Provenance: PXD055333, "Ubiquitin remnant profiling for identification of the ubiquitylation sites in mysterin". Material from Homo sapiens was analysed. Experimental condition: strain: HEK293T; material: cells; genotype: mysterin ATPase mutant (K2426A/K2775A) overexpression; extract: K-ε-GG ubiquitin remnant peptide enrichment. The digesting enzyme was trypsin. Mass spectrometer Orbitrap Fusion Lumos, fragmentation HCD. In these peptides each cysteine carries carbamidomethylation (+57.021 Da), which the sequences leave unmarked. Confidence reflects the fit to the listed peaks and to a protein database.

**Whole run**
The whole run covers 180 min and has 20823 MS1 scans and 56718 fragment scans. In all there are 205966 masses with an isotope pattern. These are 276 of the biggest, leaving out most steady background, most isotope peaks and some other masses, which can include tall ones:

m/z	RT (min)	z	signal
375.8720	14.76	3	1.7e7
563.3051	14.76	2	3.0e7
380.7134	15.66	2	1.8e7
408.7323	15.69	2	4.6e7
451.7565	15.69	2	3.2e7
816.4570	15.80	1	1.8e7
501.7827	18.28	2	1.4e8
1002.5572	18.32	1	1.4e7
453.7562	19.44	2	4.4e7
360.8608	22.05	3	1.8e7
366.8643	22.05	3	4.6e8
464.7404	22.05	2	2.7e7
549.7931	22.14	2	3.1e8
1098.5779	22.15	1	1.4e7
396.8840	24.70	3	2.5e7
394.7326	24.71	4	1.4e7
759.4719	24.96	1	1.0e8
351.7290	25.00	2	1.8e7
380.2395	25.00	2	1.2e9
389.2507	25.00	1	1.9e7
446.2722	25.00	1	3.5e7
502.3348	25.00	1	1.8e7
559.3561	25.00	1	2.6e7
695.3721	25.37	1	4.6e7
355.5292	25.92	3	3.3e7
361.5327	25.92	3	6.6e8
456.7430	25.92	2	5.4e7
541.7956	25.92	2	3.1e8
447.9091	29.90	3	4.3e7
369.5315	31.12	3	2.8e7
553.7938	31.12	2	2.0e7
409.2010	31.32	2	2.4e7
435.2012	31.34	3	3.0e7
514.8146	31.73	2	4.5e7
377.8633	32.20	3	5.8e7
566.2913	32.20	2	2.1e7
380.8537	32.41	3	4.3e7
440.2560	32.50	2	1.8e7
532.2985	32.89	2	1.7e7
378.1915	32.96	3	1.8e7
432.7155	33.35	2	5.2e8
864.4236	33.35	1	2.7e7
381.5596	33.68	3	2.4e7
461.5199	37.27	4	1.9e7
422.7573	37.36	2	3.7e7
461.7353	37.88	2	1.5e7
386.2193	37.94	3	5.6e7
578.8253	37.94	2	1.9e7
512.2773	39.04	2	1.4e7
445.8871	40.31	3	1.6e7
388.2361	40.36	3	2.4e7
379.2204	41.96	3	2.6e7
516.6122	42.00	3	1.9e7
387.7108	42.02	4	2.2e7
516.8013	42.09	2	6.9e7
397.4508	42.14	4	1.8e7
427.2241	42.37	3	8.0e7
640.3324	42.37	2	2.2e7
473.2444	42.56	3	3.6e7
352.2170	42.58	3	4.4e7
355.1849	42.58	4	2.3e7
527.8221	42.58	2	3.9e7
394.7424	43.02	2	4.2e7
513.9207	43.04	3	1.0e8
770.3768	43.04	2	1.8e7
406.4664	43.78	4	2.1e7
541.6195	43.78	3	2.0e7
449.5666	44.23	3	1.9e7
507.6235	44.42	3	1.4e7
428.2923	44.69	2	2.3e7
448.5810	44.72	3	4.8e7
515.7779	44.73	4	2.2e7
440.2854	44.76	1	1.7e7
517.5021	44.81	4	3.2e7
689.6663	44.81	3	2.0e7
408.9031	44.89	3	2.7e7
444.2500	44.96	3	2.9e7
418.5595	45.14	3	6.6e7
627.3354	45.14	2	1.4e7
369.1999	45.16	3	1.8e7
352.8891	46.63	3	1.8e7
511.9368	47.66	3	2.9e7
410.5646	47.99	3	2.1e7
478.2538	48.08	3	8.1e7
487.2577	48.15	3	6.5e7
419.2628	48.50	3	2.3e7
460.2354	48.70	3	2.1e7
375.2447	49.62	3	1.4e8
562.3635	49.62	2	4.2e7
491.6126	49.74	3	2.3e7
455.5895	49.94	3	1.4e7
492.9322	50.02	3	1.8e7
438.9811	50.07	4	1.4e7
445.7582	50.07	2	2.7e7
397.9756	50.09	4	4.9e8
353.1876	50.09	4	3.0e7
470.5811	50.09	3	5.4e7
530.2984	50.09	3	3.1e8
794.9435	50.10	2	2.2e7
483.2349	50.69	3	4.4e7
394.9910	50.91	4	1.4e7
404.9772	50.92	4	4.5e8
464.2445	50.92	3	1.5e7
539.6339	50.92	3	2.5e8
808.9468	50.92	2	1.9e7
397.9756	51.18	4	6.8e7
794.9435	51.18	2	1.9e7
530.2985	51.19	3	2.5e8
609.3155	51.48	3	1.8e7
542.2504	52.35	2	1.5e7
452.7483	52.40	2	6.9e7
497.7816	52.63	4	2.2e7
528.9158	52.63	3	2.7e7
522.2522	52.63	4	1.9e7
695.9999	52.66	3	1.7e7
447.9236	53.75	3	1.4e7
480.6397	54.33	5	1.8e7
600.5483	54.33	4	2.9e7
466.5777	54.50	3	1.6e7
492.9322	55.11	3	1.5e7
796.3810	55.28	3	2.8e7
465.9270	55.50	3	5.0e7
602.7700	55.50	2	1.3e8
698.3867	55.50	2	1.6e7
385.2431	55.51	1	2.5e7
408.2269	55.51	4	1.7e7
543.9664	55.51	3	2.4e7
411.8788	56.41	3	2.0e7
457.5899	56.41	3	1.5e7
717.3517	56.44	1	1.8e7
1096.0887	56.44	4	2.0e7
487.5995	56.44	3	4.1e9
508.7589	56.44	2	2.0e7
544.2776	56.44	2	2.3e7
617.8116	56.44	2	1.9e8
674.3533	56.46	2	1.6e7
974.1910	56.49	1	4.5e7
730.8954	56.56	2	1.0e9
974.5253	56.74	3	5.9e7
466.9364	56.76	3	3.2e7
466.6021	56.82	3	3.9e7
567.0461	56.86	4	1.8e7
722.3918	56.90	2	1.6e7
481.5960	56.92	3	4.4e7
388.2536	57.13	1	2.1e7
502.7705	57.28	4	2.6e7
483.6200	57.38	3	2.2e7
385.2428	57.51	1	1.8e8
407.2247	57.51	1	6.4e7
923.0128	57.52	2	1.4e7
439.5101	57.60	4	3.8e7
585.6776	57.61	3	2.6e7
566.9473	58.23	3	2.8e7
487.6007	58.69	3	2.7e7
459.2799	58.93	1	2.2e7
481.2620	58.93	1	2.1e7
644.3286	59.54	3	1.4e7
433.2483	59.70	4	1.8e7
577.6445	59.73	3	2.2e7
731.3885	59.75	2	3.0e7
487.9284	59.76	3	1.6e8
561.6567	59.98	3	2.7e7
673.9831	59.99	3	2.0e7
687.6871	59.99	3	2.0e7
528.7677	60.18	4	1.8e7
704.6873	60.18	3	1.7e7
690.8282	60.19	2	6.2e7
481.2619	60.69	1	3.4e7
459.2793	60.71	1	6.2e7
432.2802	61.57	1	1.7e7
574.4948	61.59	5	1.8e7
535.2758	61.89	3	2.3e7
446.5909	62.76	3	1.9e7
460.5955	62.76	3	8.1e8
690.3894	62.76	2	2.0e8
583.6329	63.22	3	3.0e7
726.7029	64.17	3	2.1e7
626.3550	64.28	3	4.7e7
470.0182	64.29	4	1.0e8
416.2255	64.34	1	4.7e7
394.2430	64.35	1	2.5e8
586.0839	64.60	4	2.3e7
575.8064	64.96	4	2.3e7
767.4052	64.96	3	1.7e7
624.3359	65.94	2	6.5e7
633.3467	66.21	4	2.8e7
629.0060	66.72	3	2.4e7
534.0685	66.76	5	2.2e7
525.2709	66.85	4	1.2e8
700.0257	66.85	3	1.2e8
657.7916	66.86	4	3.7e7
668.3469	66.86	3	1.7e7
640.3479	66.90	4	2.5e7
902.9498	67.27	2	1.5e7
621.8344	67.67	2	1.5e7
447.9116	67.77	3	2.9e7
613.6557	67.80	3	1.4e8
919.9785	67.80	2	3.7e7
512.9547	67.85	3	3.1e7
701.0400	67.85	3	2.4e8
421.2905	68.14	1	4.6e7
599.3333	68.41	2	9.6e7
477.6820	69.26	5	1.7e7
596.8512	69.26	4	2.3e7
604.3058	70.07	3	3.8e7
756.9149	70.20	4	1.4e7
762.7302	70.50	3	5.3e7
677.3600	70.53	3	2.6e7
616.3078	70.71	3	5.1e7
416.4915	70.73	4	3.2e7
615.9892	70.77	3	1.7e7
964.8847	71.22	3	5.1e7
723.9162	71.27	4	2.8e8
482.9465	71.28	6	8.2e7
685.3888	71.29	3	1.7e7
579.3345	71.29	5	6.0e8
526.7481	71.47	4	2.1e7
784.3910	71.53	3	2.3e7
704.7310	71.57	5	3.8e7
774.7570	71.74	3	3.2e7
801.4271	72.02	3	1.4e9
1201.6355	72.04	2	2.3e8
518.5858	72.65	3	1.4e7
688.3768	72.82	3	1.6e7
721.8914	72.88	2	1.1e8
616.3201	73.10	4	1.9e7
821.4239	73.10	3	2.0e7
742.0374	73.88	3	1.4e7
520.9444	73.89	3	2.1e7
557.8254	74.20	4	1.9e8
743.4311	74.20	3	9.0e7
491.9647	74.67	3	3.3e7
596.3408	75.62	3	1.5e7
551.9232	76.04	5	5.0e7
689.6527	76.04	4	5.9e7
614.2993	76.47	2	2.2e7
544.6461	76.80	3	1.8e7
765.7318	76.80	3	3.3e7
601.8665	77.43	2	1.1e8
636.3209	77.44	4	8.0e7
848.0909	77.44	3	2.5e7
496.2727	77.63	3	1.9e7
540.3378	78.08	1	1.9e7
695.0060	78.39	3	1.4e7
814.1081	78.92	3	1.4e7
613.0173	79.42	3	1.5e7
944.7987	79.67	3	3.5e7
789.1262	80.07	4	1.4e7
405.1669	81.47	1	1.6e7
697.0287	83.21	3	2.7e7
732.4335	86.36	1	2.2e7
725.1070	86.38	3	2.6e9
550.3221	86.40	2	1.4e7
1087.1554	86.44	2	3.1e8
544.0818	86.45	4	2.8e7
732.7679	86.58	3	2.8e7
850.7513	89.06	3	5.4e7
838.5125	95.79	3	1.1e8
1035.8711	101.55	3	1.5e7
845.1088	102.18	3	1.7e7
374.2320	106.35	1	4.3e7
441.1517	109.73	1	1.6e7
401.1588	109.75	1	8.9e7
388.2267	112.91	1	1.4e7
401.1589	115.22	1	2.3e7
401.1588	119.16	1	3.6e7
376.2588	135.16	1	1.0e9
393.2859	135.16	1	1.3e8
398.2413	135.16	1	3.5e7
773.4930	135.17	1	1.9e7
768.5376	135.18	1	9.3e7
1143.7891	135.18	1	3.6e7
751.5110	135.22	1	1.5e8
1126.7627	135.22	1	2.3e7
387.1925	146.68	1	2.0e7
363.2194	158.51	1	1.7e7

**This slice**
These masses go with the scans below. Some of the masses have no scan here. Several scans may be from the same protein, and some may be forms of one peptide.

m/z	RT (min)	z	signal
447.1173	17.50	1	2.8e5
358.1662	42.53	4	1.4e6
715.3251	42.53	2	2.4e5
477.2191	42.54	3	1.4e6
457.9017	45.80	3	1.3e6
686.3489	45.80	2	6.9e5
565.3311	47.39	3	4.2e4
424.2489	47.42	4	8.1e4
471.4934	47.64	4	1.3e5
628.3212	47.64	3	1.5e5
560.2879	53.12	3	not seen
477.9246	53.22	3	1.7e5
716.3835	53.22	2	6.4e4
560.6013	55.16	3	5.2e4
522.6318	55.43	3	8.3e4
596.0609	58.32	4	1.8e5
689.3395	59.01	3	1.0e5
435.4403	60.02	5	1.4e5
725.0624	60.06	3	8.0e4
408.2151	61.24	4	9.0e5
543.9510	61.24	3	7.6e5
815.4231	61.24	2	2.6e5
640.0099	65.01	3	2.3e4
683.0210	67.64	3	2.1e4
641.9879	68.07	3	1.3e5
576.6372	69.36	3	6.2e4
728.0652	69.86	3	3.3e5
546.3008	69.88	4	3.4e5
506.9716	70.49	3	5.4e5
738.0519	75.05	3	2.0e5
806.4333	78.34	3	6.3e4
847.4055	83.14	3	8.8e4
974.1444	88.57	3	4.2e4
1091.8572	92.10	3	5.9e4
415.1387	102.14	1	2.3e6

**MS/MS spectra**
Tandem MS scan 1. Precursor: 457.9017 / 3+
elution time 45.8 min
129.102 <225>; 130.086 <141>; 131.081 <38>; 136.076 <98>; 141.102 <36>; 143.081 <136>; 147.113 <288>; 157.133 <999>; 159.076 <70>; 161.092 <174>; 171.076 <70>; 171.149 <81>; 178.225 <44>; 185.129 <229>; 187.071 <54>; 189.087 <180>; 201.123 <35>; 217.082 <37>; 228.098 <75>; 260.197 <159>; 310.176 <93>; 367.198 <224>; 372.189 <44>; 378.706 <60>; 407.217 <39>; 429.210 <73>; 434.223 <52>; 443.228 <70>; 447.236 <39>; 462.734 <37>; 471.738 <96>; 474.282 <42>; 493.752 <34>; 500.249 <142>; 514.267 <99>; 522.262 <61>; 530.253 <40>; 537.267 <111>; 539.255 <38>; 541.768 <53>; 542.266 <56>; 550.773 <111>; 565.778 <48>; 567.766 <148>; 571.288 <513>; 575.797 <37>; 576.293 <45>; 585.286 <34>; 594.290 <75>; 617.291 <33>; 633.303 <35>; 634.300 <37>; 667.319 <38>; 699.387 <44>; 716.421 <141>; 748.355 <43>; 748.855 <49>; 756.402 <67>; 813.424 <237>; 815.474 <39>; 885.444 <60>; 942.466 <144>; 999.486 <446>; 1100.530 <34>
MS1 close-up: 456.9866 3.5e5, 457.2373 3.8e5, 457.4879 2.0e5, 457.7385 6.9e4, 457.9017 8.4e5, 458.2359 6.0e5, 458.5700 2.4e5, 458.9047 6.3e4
Top candidate: ALSTGEK(+114.04)GFGYK (99%)
Ion assignments: 147.113 = y1; 310.176 = y2; 367.198 = y3; 514.267 = y4; 571.288 = y5; 813.424 = y6; 407.217 = y6++; 942.466 = y7; 471.738 = y7++; 999.486 = y8; 500.249 = y8++; 1100.530 = y9; 550.773 = y9++; 594.290 = y10++; 434.223 = y11+++; 185.129 = b2; 129.102 = y1-H2O; 130.086 = y1-NH3; 462.734 = y7-H2O++; 541.768 = y9-H2O++; 585.286 = y10-H2O++; 157.133 = a2; 131.081 = int(TG-CO); 159.076 = int(TG); 161.092 = int(ST-CO); 171.076 = int(ST-H2O); 187.071 = int(GE); 189.087 = int(ST); 201.123 = int(LS); 372.189 = int(EK(+114.04)); 429.210 = int(GEK(+114.04)); 447.236 = int(K(+114.04)GF); 530.253 = int(TGEK(+114.04)); 136.076 = Y immonium; 542.266 = y9-H2O++ isotope

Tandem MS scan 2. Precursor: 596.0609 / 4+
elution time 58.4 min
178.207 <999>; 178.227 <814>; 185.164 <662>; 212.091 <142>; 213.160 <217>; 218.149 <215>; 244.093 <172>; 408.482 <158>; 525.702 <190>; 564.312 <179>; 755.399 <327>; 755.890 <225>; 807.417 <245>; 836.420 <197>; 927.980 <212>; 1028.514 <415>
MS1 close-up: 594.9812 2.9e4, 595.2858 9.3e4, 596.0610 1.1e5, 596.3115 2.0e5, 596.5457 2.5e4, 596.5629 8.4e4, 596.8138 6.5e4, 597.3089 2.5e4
Top candidate: LVGDAAK(+114.04)SQAALNPHNTVFDAK (60%)
Ion assignments: 218.149 = y2; 1028.514 = y9; 927.980 = y16++; 213.160 = b2; 185.164 = a2; 244.093 = int(GDA)

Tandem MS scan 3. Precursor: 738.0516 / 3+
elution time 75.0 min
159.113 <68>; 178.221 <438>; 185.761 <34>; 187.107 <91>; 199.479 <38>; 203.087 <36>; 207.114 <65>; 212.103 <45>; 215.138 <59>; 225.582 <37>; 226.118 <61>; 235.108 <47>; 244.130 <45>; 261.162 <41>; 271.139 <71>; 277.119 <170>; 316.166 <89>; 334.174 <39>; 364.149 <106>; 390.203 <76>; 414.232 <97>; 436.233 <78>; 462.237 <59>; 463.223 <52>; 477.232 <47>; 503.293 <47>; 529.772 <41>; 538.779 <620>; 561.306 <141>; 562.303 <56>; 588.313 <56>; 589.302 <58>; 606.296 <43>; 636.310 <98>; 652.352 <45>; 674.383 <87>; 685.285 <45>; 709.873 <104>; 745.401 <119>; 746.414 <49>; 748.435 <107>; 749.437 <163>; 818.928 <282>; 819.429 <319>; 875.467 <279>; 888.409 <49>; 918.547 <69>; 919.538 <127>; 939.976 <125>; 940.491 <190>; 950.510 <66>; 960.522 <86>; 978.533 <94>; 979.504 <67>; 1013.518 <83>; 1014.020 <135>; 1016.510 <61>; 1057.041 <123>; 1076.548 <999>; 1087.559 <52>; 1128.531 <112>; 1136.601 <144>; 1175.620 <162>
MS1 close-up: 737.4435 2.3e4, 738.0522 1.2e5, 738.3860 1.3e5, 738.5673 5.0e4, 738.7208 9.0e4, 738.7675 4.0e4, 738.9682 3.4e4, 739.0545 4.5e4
Top candidate: VSFELFADKVPK(+114.04)TAENFR (99%)
Ion assignments: 436.233 = y3; 636.310 = y5; 979.504 = y7; 1076.548 = y8; 538.779 = y8++; 1175.620 = y9; 588.313 = y9++; 652.352 = y10++; 709.873 = y11++; 745.401 = y12++; 818.928 = y13++; 875.467 = y14++; 939.976 = y15++; 1013.518 = y16++; 1057.041 = y17++; 187.107 = b2; 334.174 = b3; 463.223 = b4; 1136.601 = b10; 529.772 = y8-H2O++; 316.166 = b3-H2O; 159.113 = a2; 207.114 = int(SF-CO); 235.108 = int(SF); 244.130 = int(DK); 261.162 = int(LF); 277.119 = int(FE); 364.149 = int(SFE); 390.203 = int(FEL); 414.232 = int(ADKV); 462.237 = int(FADK); 477.232 = int(SFEL); 819.429 = y13++ isotope; 1014.020 = y16++ isotope

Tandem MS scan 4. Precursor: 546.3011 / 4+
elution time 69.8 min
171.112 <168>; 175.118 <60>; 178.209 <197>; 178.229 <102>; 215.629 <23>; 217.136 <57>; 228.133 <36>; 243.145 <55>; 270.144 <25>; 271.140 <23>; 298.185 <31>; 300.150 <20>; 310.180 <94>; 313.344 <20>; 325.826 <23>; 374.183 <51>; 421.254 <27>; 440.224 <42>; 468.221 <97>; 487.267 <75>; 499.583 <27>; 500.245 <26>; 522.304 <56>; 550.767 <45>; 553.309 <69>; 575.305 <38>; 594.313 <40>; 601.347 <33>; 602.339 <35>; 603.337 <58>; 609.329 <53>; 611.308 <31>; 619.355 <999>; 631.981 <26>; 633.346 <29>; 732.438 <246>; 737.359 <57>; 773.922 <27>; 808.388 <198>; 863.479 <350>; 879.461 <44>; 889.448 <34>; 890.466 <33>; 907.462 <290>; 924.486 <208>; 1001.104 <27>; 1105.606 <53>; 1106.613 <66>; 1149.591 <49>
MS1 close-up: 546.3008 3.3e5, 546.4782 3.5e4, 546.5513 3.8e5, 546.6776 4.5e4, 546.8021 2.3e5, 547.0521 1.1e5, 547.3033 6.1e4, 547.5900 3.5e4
Top candidate: GLGATTHPTAAVK(+114.04)MLPTFVR (99%)
Ion assignments: 175.118 = y1; 421.254 = y3; 522.304 = y4; 619.355 = y5; 310.180 = y5++; 732.438 = y6; 863.479 = y7; 1105.606 = y8; 553.309 = y8++; 171.112 = b2; 228.133 = b3; 907.462 = b10; 601.347 = y5-H2O; 889.448 = b10-H2O; 879.461 = a10; 270.144 = int(PTA); 374.183 = int(K(+114.04)M); 487.267 = int(K(+114.04)ML); 1106.613 = y8 isotope

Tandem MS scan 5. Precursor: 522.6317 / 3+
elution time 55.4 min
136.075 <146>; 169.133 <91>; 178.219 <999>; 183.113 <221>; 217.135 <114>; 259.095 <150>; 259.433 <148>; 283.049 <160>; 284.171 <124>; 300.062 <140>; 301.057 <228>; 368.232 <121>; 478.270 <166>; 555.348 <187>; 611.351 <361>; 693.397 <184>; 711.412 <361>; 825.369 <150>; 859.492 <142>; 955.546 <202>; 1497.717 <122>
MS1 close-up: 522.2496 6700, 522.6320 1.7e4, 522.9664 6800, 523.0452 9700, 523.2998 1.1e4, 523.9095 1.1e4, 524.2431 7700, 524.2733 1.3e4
Top candidate: TGK(+114.04)PLPFGTLGVHK (60%)
Ion assignments: 284.171 = y2; 711.412 = y7; 478.270 = y9++; 611.351 = b5; 693.397 = y7-H2O

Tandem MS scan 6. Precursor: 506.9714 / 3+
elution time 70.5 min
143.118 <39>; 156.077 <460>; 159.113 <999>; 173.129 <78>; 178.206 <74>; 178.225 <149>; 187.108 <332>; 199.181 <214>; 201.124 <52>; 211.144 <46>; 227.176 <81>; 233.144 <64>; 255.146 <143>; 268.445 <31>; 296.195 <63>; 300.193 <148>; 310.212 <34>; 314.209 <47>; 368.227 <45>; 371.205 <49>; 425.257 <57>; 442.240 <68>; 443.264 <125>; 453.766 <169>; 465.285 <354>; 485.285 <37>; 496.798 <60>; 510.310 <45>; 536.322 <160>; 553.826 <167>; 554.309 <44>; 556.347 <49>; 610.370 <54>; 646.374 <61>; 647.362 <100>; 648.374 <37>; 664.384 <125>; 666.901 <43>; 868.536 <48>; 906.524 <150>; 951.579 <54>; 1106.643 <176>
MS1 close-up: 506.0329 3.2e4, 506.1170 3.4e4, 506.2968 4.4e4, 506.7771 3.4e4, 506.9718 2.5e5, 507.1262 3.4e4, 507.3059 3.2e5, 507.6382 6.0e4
Top candidate: SVLISLK(+114.04)QAPLVH (99%)
Ion assignments: 156.077 = y1; 255.146 = y2; 368.227 = y3; 465.285 = y4; 233.144 = y4++; 536.322 = y5; 664.384 = y6; 906.524 = y7; 453.766 = y7++; 510.310 = y8++; 1106.643 = y9; 553.826 = y9++; 610.370 = y10++; 666.901 = y11++; 187.108 = b2; 300.193 = b3; 647.362 = y6-NH3; 159.113 = a2; 173.129 = int(IS-CO); 199.181 = int(LI-CO); 201.124 = int(IS); 211.144 = int(PL); 227.176 = int(LI); 310.212 = int(PLV); 314.209 = int(LIS); 371.205 = int(K(+114.04)Q); 425.257 = int(SLK(+114.04)-H2O); 442.240 = int(K(+114.04)QA); 443.264 = int(SLK(+114.04)); 556.347 = int(ISLK(+114.04))

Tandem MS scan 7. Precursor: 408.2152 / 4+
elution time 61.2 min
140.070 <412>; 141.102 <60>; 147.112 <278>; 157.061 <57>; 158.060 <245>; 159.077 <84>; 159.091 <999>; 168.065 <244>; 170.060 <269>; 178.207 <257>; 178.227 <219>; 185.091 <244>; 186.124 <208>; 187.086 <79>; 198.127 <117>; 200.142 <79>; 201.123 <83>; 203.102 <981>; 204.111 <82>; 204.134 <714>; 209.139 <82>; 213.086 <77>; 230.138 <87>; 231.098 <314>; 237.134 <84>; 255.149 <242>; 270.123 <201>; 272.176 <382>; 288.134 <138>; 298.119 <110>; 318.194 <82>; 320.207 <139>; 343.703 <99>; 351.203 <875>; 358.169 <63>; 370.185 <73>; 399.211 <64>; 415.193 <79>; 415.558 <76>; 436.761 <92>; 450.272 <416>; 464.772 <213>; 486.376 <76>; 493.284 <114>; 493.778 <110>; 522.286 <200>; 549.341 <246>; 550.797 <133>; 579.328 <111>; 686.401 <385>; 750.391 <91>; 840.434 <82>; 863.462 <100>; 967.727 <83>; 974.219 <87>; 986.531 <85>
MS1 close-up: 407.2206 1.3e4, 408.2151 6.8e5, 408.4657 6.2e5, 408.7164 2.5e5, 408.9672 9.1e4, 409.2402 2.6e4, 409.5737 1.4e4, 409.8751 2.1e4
Top candidate: TEWLDGK(+114.04)HVVFGK (99%)
Ion assignments: 147.112 = y1; 204.134 = y2; 351.203 = y3; 450.272 = y4; 549.341 = y5; 686.401 = y6; 343.703 = y6++; 464.772 = y7++; 493.284 = y8++; 550.797 = y9++; 231.098 = b2; 186.124 = y2-H2O; 213.086 = b2-H2O; 203.102 = a2; 209.139 = int(HV-CO); 237.134 = int(HV); 415.193 = int(DGK(+114.04)); 159.091 = W immonium

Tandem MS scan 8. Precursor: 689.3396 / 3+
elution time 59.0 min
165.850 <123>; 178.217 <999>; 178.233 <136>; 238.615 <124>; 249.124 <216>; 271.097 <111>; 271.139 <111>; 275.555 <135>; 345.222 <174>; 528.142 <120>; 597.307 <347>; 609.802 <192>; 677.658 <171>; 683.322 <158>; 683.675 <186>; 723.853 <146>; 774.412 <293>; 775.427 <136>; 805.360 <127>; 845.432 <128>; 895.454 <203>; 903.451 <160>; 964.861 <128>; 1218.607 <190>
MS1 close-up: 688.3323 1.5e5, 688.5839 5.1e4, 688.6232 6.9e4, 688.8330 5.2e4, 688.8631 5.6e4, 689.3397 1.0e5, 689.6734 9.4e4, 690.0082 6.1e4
Top candidate: FETK(+114.04)DISDIEGEKDGIR (90%)
Ion assignments: 345.222 = y3; 774.412 = y7; 903.451 = y8; 1218.607 = y11; 609.802 = y11++; 723.853 = y13++; 895.454 = y15++; 597.307 = y15+++; 249.124 = a2; 683.675 = precursor-NH3+++

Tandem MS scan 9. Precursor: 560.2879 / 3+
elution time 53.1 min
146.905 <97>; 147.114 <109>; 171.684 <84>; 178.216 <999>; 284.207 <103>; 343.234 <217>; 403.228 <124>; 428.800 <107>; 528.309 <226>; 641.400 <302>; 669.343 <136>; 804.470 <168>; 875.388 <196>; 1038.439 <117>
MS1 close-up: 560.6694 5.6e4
Top candidate: MK(+114.04)ETAEAYLGQPVK (90%)
Ion assignments: 147.114 = y1; 343.234 = y3; 528.309 = y5; 641.400 = y6; 804.470 = y7; 875.388 = b7; 1038.439 = b8

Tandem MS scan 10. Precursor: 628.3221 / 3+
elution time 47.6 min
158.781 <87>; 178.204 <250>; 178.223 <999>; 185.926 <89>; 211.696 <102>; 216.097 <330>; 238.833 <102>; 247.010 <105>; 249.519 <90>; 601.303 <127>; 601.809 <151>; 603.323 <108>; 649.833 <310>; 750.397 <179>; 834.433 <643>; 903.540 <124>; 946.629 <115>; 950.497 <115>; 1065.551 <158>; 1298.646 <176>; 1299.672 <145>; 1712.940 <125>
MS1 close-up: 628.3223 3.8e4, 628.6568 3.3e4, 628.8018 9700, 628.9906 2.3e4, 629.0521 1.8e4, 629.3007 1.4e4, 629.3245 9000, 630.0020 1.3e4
Top candidate: SQAALNPHNTVFDAK(+114.04)R (90%)
Ion assignments: 603.323 = y4; 750.397 = y5; 950.497 = y7; 601.303 = y9++; 1298.646 = y10; 649.833 = y10++; 834.433 = y14++; 216.097 = b2; 601.809 = y9++ isotope

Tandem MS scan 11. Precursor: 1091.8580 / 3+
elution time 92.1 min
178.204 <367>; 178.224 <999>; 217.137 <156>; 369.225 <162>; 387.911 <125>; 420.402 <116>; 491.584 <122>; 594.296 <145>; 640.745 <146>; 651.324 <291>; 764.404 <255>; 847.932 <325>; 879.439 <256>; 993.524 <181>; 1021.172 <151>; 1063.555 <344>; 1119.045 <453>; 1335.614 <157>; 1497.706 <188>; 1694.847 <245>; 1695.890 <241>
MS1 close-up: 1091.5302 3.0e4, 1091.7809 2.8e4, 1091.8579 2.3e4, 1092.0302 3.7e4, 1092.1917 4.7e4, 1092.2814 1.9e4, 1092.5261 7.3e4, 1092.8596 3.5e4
Top candidate: MLPTYVCATPDGTEK(+114.04)GDFLALDLGGTNFR (60%)
Ion assignments: 594.296 = y5; 651.324 = y6; 764.404 = y7; 879.439 = y8; 1063.555 = y10; 1119.045 = y20++; 217.137 = a2

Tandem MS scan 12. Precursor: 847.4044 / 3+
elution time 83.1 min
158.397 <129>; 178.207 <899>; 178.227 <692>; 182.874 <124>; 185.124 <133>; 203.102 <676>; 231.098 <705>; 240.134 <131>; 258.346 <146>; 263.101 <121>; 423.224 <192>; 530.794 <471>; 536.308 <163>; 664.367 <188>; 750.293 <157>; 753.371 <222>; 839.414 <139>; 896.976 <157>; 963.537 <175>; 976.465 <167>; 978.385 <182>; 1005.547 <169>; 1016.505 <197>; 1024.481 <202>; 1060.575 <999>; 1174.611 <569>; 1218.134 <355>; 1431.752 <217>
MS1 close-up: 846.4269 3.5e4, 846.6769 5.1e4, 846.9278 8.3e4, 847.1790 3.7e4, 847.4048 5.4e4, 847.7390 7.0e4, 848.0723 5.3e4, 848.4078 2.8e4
Top candidate: TEFDQEIDMGSLNPGK(+114.04)QLFEK (99%)
Ion assignments: 423.224 = y3; 536.308 = y4; 664.367 = y5; 963.537 = y7; 1060.575 = y8; 530.794 = y8++; 1174.611 = y9; 1431.752 = y12; 839.414 = y14++; 231.098 = b2; 750.293 = b6; 203.102 = a2; 263.101 = int(FD)

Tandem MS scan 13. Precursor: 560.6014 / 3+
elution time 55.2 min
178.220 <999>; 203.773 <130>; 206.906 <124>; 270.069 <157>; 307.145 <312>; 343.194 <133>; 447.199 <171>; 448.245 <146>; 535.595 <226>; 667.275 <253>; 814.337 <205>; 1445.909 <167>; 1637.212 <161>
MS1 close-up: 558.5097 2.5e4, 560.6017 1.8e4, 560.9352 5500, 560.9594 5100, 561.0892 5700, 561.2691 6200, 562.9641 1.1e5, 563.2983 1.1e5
Top candidate: EK(+114.04)LMHLFTSGDCK (90%)
Ion assignments: 307.145 = y2; 667.275 = y6; 814.337 = y7

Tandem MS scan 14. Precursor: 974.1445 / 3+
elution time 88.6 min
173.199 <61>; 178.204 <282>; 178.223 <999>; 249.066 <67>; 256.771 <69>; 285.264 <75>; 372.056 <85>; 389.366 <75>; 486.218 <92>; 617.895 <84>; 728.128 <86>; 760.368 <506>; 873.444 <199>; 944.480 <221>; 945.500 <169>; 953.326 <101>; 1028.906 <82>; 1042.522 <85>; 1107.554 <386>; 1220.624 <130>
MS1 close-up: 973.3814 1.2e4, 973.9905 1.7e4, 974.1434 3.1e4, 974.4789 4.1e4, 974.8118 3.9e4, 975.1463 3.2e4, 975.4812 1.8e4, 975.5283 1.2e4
Top candidate: VTDNGLQK(+114.04)VEMENQIYAIPEDIMR (60%)
Ion assignments: 760.368 = y6; 873.444 = y7; 944.480 = y8; 1107.554 = y9; 1220.624 = y10

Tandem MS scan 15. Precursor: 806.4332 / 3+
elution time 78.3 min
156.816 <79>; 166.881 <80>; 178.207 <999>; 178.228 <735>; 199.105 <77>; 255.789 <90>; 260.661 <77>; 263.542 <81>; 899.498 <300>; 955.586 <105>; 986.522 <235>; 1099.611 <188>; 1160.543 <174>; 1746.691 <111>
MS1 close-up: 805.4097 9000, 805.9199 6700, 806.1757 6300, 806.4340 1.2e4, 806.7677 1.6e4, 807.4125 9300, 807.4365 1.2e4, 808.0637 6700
Top candidate: MAKEELLFGGK(+114.04)LSPELLNTGR (40%); or MAK(+114.04)EELLFGGKLSPELLNTGR (20%)
The site of the modification is ambiguous.
Ion assignments for the leading candidate: 899.498 = y8; 986.522 = y9; 1099.611 = y10

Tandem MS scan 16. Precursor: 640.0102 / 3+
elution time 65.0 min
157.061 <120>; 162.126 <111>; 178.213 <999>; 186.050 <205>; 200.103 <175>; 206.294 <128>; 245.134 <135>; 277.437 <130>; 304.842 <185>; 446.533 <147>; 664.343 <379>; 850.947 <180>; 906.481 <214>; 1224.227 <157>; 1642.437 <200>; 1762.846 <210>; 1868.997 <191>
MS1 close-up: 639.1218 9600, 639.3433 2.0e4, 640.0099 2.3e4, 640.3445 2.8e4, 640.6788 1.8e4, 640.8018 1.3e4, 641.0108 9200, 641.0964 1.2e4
Top candidate: AQQLLSSGNLK(+114.04)FVQDR (60%)
Ion assignments: 664.343 = y5; 906.481 = y6; 200.103 = b2; 850.947 = y14-H2O++

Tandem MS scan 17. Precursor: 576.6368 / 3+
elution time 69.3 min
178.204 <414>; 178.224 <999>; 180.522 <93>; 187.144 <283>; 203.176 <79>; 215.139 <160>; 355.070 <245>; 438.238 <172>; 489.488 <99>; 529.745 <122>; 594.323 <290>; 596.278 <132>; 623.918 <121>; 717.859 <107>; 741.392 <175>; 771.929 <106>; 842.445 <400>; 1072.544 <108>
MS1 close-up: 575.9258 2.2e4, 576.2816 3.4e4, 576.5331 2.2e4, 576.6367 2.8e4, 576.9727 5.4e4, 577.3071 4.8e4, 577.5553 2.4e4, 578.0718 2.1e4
Top candidate: TLK(+114.04)SGDGITFGVFGSK (90%)
Ion assignments: 438.238 = y4; 594.323 = y6; 741.392 = y7; 842.445 = y8; 215.139 = b2; 187.144 = a2

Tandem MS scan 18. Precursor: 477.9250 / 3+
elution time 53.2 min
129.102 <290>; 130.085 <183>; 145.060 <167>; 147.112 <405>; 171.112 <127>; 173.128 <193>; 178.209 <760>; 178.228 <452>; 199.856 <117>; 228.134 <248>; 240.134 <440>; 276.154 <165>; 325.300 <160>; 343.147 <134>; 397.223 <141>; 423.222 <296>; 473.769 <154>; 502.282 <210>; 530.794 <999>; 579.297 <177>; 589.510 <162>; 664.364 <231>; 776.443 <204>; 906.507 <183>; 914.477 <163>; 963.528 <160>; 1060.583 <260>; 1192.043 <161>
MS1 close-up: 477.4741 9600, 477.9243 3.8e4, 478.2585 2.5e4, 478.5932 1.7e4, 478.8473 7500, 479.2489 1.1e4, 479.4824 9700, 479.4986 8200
Compared with scan 12, the neutral mass is about 1108.44 Da lighter. The peaks in common include scan 12's y3, y5, y7, y8 and y8++.
Top candidate: GSLNPGK(+114.04)QLFEK (99%)
Ion assignments: 147.112 = y1; 276.154 = y2; 423.222 = y3; 664.364 = y5; 906.507 = y6; 963.528 = y7; 1060.583 = y8; 530.794 = y8++; 145.060 = b2; 129.102 = y1-H2O; 130.085 = y1-NH3; 579.297 = y9-NH3++; 240.134 = b3-H2O; 228.134 = int(LN)

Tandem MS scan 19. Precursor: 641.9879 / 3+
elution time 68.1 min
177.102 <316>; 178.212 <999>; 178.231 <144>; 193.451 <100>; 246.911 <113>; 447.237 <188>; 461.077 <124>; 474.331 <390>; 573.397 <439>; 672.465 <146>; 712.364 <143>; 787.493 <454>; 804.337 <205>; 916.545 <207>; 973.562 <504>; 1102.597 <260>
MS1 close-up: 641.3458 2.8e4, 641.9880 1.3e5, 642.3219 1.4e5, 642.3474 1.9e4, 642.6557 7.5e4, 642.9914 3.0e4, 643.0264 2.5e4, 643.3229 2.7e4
Top candidate: GFK(+114.04)ASGCEGEDVVTLLK (99%)
Ion assignments: 474.331 = y4; 573.397 = y5; 672.465 = y6; 787.493 = y7; 916.545 = y8; 973.562 = y9; 1102.597 = y10; 447.237 = b3; 804.337 = b7-H2O; 177.102 = a2

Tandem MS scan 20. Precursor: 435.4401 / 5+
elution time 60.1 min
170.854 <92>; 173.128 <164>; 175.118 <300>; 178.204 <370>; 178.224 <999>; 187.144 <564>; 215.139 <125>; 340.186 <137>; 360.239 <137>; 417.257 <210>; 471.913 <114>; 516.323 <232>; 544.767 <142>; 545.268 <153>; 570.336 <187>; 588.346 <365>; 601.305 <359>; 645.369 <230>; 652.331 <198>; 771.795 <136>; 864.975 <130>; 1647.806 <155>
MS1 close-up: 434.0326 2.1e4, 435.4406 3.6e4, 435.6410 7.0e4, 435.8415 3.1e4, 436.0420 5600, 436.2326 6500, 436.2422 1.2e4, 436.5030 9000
Top candidate: TLEHLQLSHDQLLEVK(+114.04)R (90%)
Ion assignments: 175.118 = y1; 417.257 = y2; 516.323 = y3; 645.369 = y4; 215.139 = b2; 187.144 = a2

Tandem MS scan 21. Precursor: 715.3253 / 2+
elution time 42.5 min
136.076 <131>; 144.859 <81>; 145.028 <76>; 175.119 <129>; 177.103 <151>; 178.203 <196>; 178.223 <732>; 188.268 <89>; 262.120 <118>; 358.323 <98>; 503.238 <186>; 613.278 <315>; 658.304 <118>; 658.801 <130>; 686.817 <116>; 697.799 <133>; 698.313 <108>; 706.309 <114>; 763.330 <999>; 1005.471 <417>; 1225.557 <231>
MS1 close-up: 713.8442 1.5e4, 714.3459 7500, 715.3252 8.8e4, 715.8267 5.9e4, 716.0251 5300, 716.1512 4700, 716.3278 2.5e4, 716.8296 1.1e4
Top candidate: GFGYK(+114.04)GSCFHR (99%)
Ion assignments: 175.119 = y1; 706.309 = y5; 763.330 = y6; 1005.471 = y7; 503.238 = y7++; 1225.557 = y9; 613.278 = y9++; 686.817 = y10++; 262.120 = b3; 177.103 = a2; 136.076 = Y immonium

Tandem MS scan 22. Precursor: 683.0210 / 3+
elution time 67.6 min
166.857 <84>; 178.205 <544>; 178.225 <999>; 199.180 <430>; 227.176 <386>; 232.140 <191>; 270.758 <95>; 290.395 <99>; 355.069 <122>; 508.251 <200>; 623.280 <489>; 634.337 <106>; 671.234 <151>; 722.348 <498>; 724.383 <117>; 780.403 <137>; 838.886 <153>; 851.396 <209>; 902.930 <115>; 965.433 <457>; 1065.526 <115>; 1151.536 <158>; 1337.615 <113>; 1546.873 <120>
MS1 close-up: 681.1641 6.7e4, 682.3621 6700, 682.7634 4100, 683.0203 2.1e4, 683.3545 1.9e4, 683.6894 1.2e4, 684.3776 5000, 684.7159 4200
Top candidate: LLLEK(+114.04)NASVNEVDFEGR (99%)
Ion assignments: 232.140 = y2; 508.251 = y4; 623.280 = y5; 722.348 = y6; 851.396 = y7; 965.433 = y8; 1151.536 = y10; 227.176 = b2; 199.180 = a2

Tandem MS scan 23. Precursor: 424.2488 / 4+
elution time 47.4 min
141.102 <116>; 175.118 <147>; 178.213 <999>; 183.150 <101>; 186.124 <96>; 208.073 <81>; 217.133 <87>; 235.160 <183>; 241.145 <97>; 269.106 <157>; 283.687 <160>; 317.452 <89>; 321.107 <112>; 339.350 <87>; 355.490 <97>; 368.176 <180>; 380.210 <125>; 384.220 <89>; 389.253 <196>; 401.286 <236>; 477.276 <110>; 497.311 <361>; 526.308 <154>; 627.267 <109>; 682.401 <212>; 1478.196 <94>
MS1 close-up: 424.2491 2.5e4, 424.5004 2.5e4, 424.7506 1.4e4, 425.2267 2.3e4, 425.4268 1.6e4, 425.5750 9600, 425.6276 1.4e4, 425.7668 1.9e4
Top candidate: TGKPLPFGTLGVHK(+114.04)K (90%)
Ion assignments: 389.253 = y2; 526.308 = y3; 682.401 = y5; 477.276 = y8++; 384.220 = b4; 497.311 = b5

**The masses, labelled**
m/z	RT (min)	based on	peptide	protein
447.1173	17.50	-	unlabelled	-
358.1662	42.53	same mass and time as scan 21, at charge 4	GFGYK(+114.04)GSCFHR	PPIA
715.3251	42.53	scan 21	GFGYK(+114.04)GSCFHR	PPIA
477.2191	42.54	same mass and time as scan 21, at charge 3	GFGYK(+114.04)GSCFHR	PPIA
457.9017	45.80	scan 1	ALSTGEK(+114.04)GFGYK	PPIA
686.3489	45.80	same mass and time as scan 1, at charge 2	ALSTGEK(+114.04)GFGYK	PPIA
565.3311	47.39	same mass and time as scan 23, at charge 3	TGKPLPFGTLGVHK(+114.04)K	LIG3
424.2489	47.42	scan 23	TGKPLPFGTLGVHK(+114.04)K	LIG3
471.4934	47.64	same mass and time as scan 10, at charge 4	SQAALNPHNTVFDAK(+114.04)R	HSPA6 (or a close relative)
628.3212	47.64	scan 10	SQAALNPHNTVFDAK(+114.04)R	HSPA6 (or a close relative)
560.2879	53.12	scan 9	MK(+114.04)ETAEAYLGQPVK	HSPA6 (or a close relative)
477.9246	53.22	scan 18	GSLNPGK(+114.04)QLFEK	HK2 (or a close relative)
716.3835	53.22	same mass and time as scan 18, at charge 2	GSLNPGK(+114.04)QLFEK	HK2 (or a close relative)
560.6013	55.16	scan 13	EK(+114.04)LMHLFTSGDCK	GEMIN6
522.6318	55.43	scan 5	TGK(+114.04)PLPFGTLGVHK (uncertain)	LIG3, if the peptide is right
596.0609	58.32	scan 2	LVGDAAK(+114.04)SQAALNPHNTVFDAK (uncertain)	HSPA6 (or a close relative), if the peptide is right
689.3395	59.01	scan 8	FETK(+114.04)DISDIEGEKDGIR	HK2
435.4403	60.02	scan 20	TLEHLQLSHDQLLEVK(+114.04)R	HK2
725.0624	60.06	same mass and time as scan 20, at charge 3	TLEHLQLSHDQLLEVK(+114.04)R	HK2
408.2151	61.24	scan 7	TEWLDGK(+114.04)HVVFGK	PPIA
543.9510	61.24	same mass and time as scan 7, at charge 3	TEWLDGK(+114.04)HVVFGK	PPIA
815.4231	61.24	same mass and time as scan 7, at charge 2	TEWLDGK(+114.04)HVVFGK	PPIA
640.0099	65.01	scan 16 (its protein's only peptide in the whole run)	AQQLLSSGNLK(+114.04)FVQDR (uncertain)	KDM5B (or a close relative), if the peptide is right (rests on one peptide)
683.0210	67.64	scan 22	LLLEK(+114.04)NASVNEVDFEGR	RIPK4
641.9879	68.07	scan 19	GFK(+114.04)ASGCEGEDVVTLLK	HK2
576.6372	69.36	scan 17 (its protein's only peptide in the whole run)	TLK(+114.04)SGDGITFGVFGSK	NBN (rests on one peptide)
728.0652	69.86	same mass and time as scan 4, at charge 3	GLGATTHPTAAVK(+114.04)MLPTFVR	HK2
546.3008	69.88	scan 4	GLGATTHPTAAVK(+114.04)MLPTFVR	HK2
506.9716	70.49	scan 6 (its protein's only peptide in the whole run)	SVLISLK(+114.04)QAPLVH	CLTA (rests on one peptide)
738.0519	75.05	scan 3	VSFELFADKVPK(+114.04)TAENFR	PPIA
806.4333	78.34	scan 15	MAKEELLFGGK(+114.04)LSPELLNTGR (only a guess)	HK2, if the peptide is right
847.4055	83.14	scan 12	TEFDQEIDMGSLNPGK(+114.04)QLFEK	HK2
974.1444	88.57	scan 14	VTDNGLQK(+114.04)VEMENQIYAIPEDIMR (uncertain)	HK2, if the peptide is right
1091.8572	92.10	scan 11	MLPTYVCATPDGTEK(+114.04)GDFLALDLGGTNFR (uncertain)	HK2, if the peptide is right
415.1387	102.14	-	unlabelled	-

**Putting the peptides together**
- Scans 1, 3, 7 and 21: 4 peptides of Peptidyl-prolyl cis-trans isomerase A (PPIA, P62937). These scans cover residues 20-55 and 119-131 of its 165 residues.
- Scans 4, 8, 12, 18, 19 and 20: 6 peptides of Hexokinase-2 (HK2, P52789). These scans cover residues 50-69, 275-295, 334-350, 473-489 and 622-638 of its 917 residues. 1 of the peptides could also come from a close relative. Scans 11, 14 and 15 may belong here too.
- Scans 9 and 10: 2 peptides of Heat shock 70 kDa protein 6 (HSPA6, P17066). These scans cover residues 59-74 and 129-142 of its 643 residues. Each could also come from a close relative. Scan 2 may belong here too.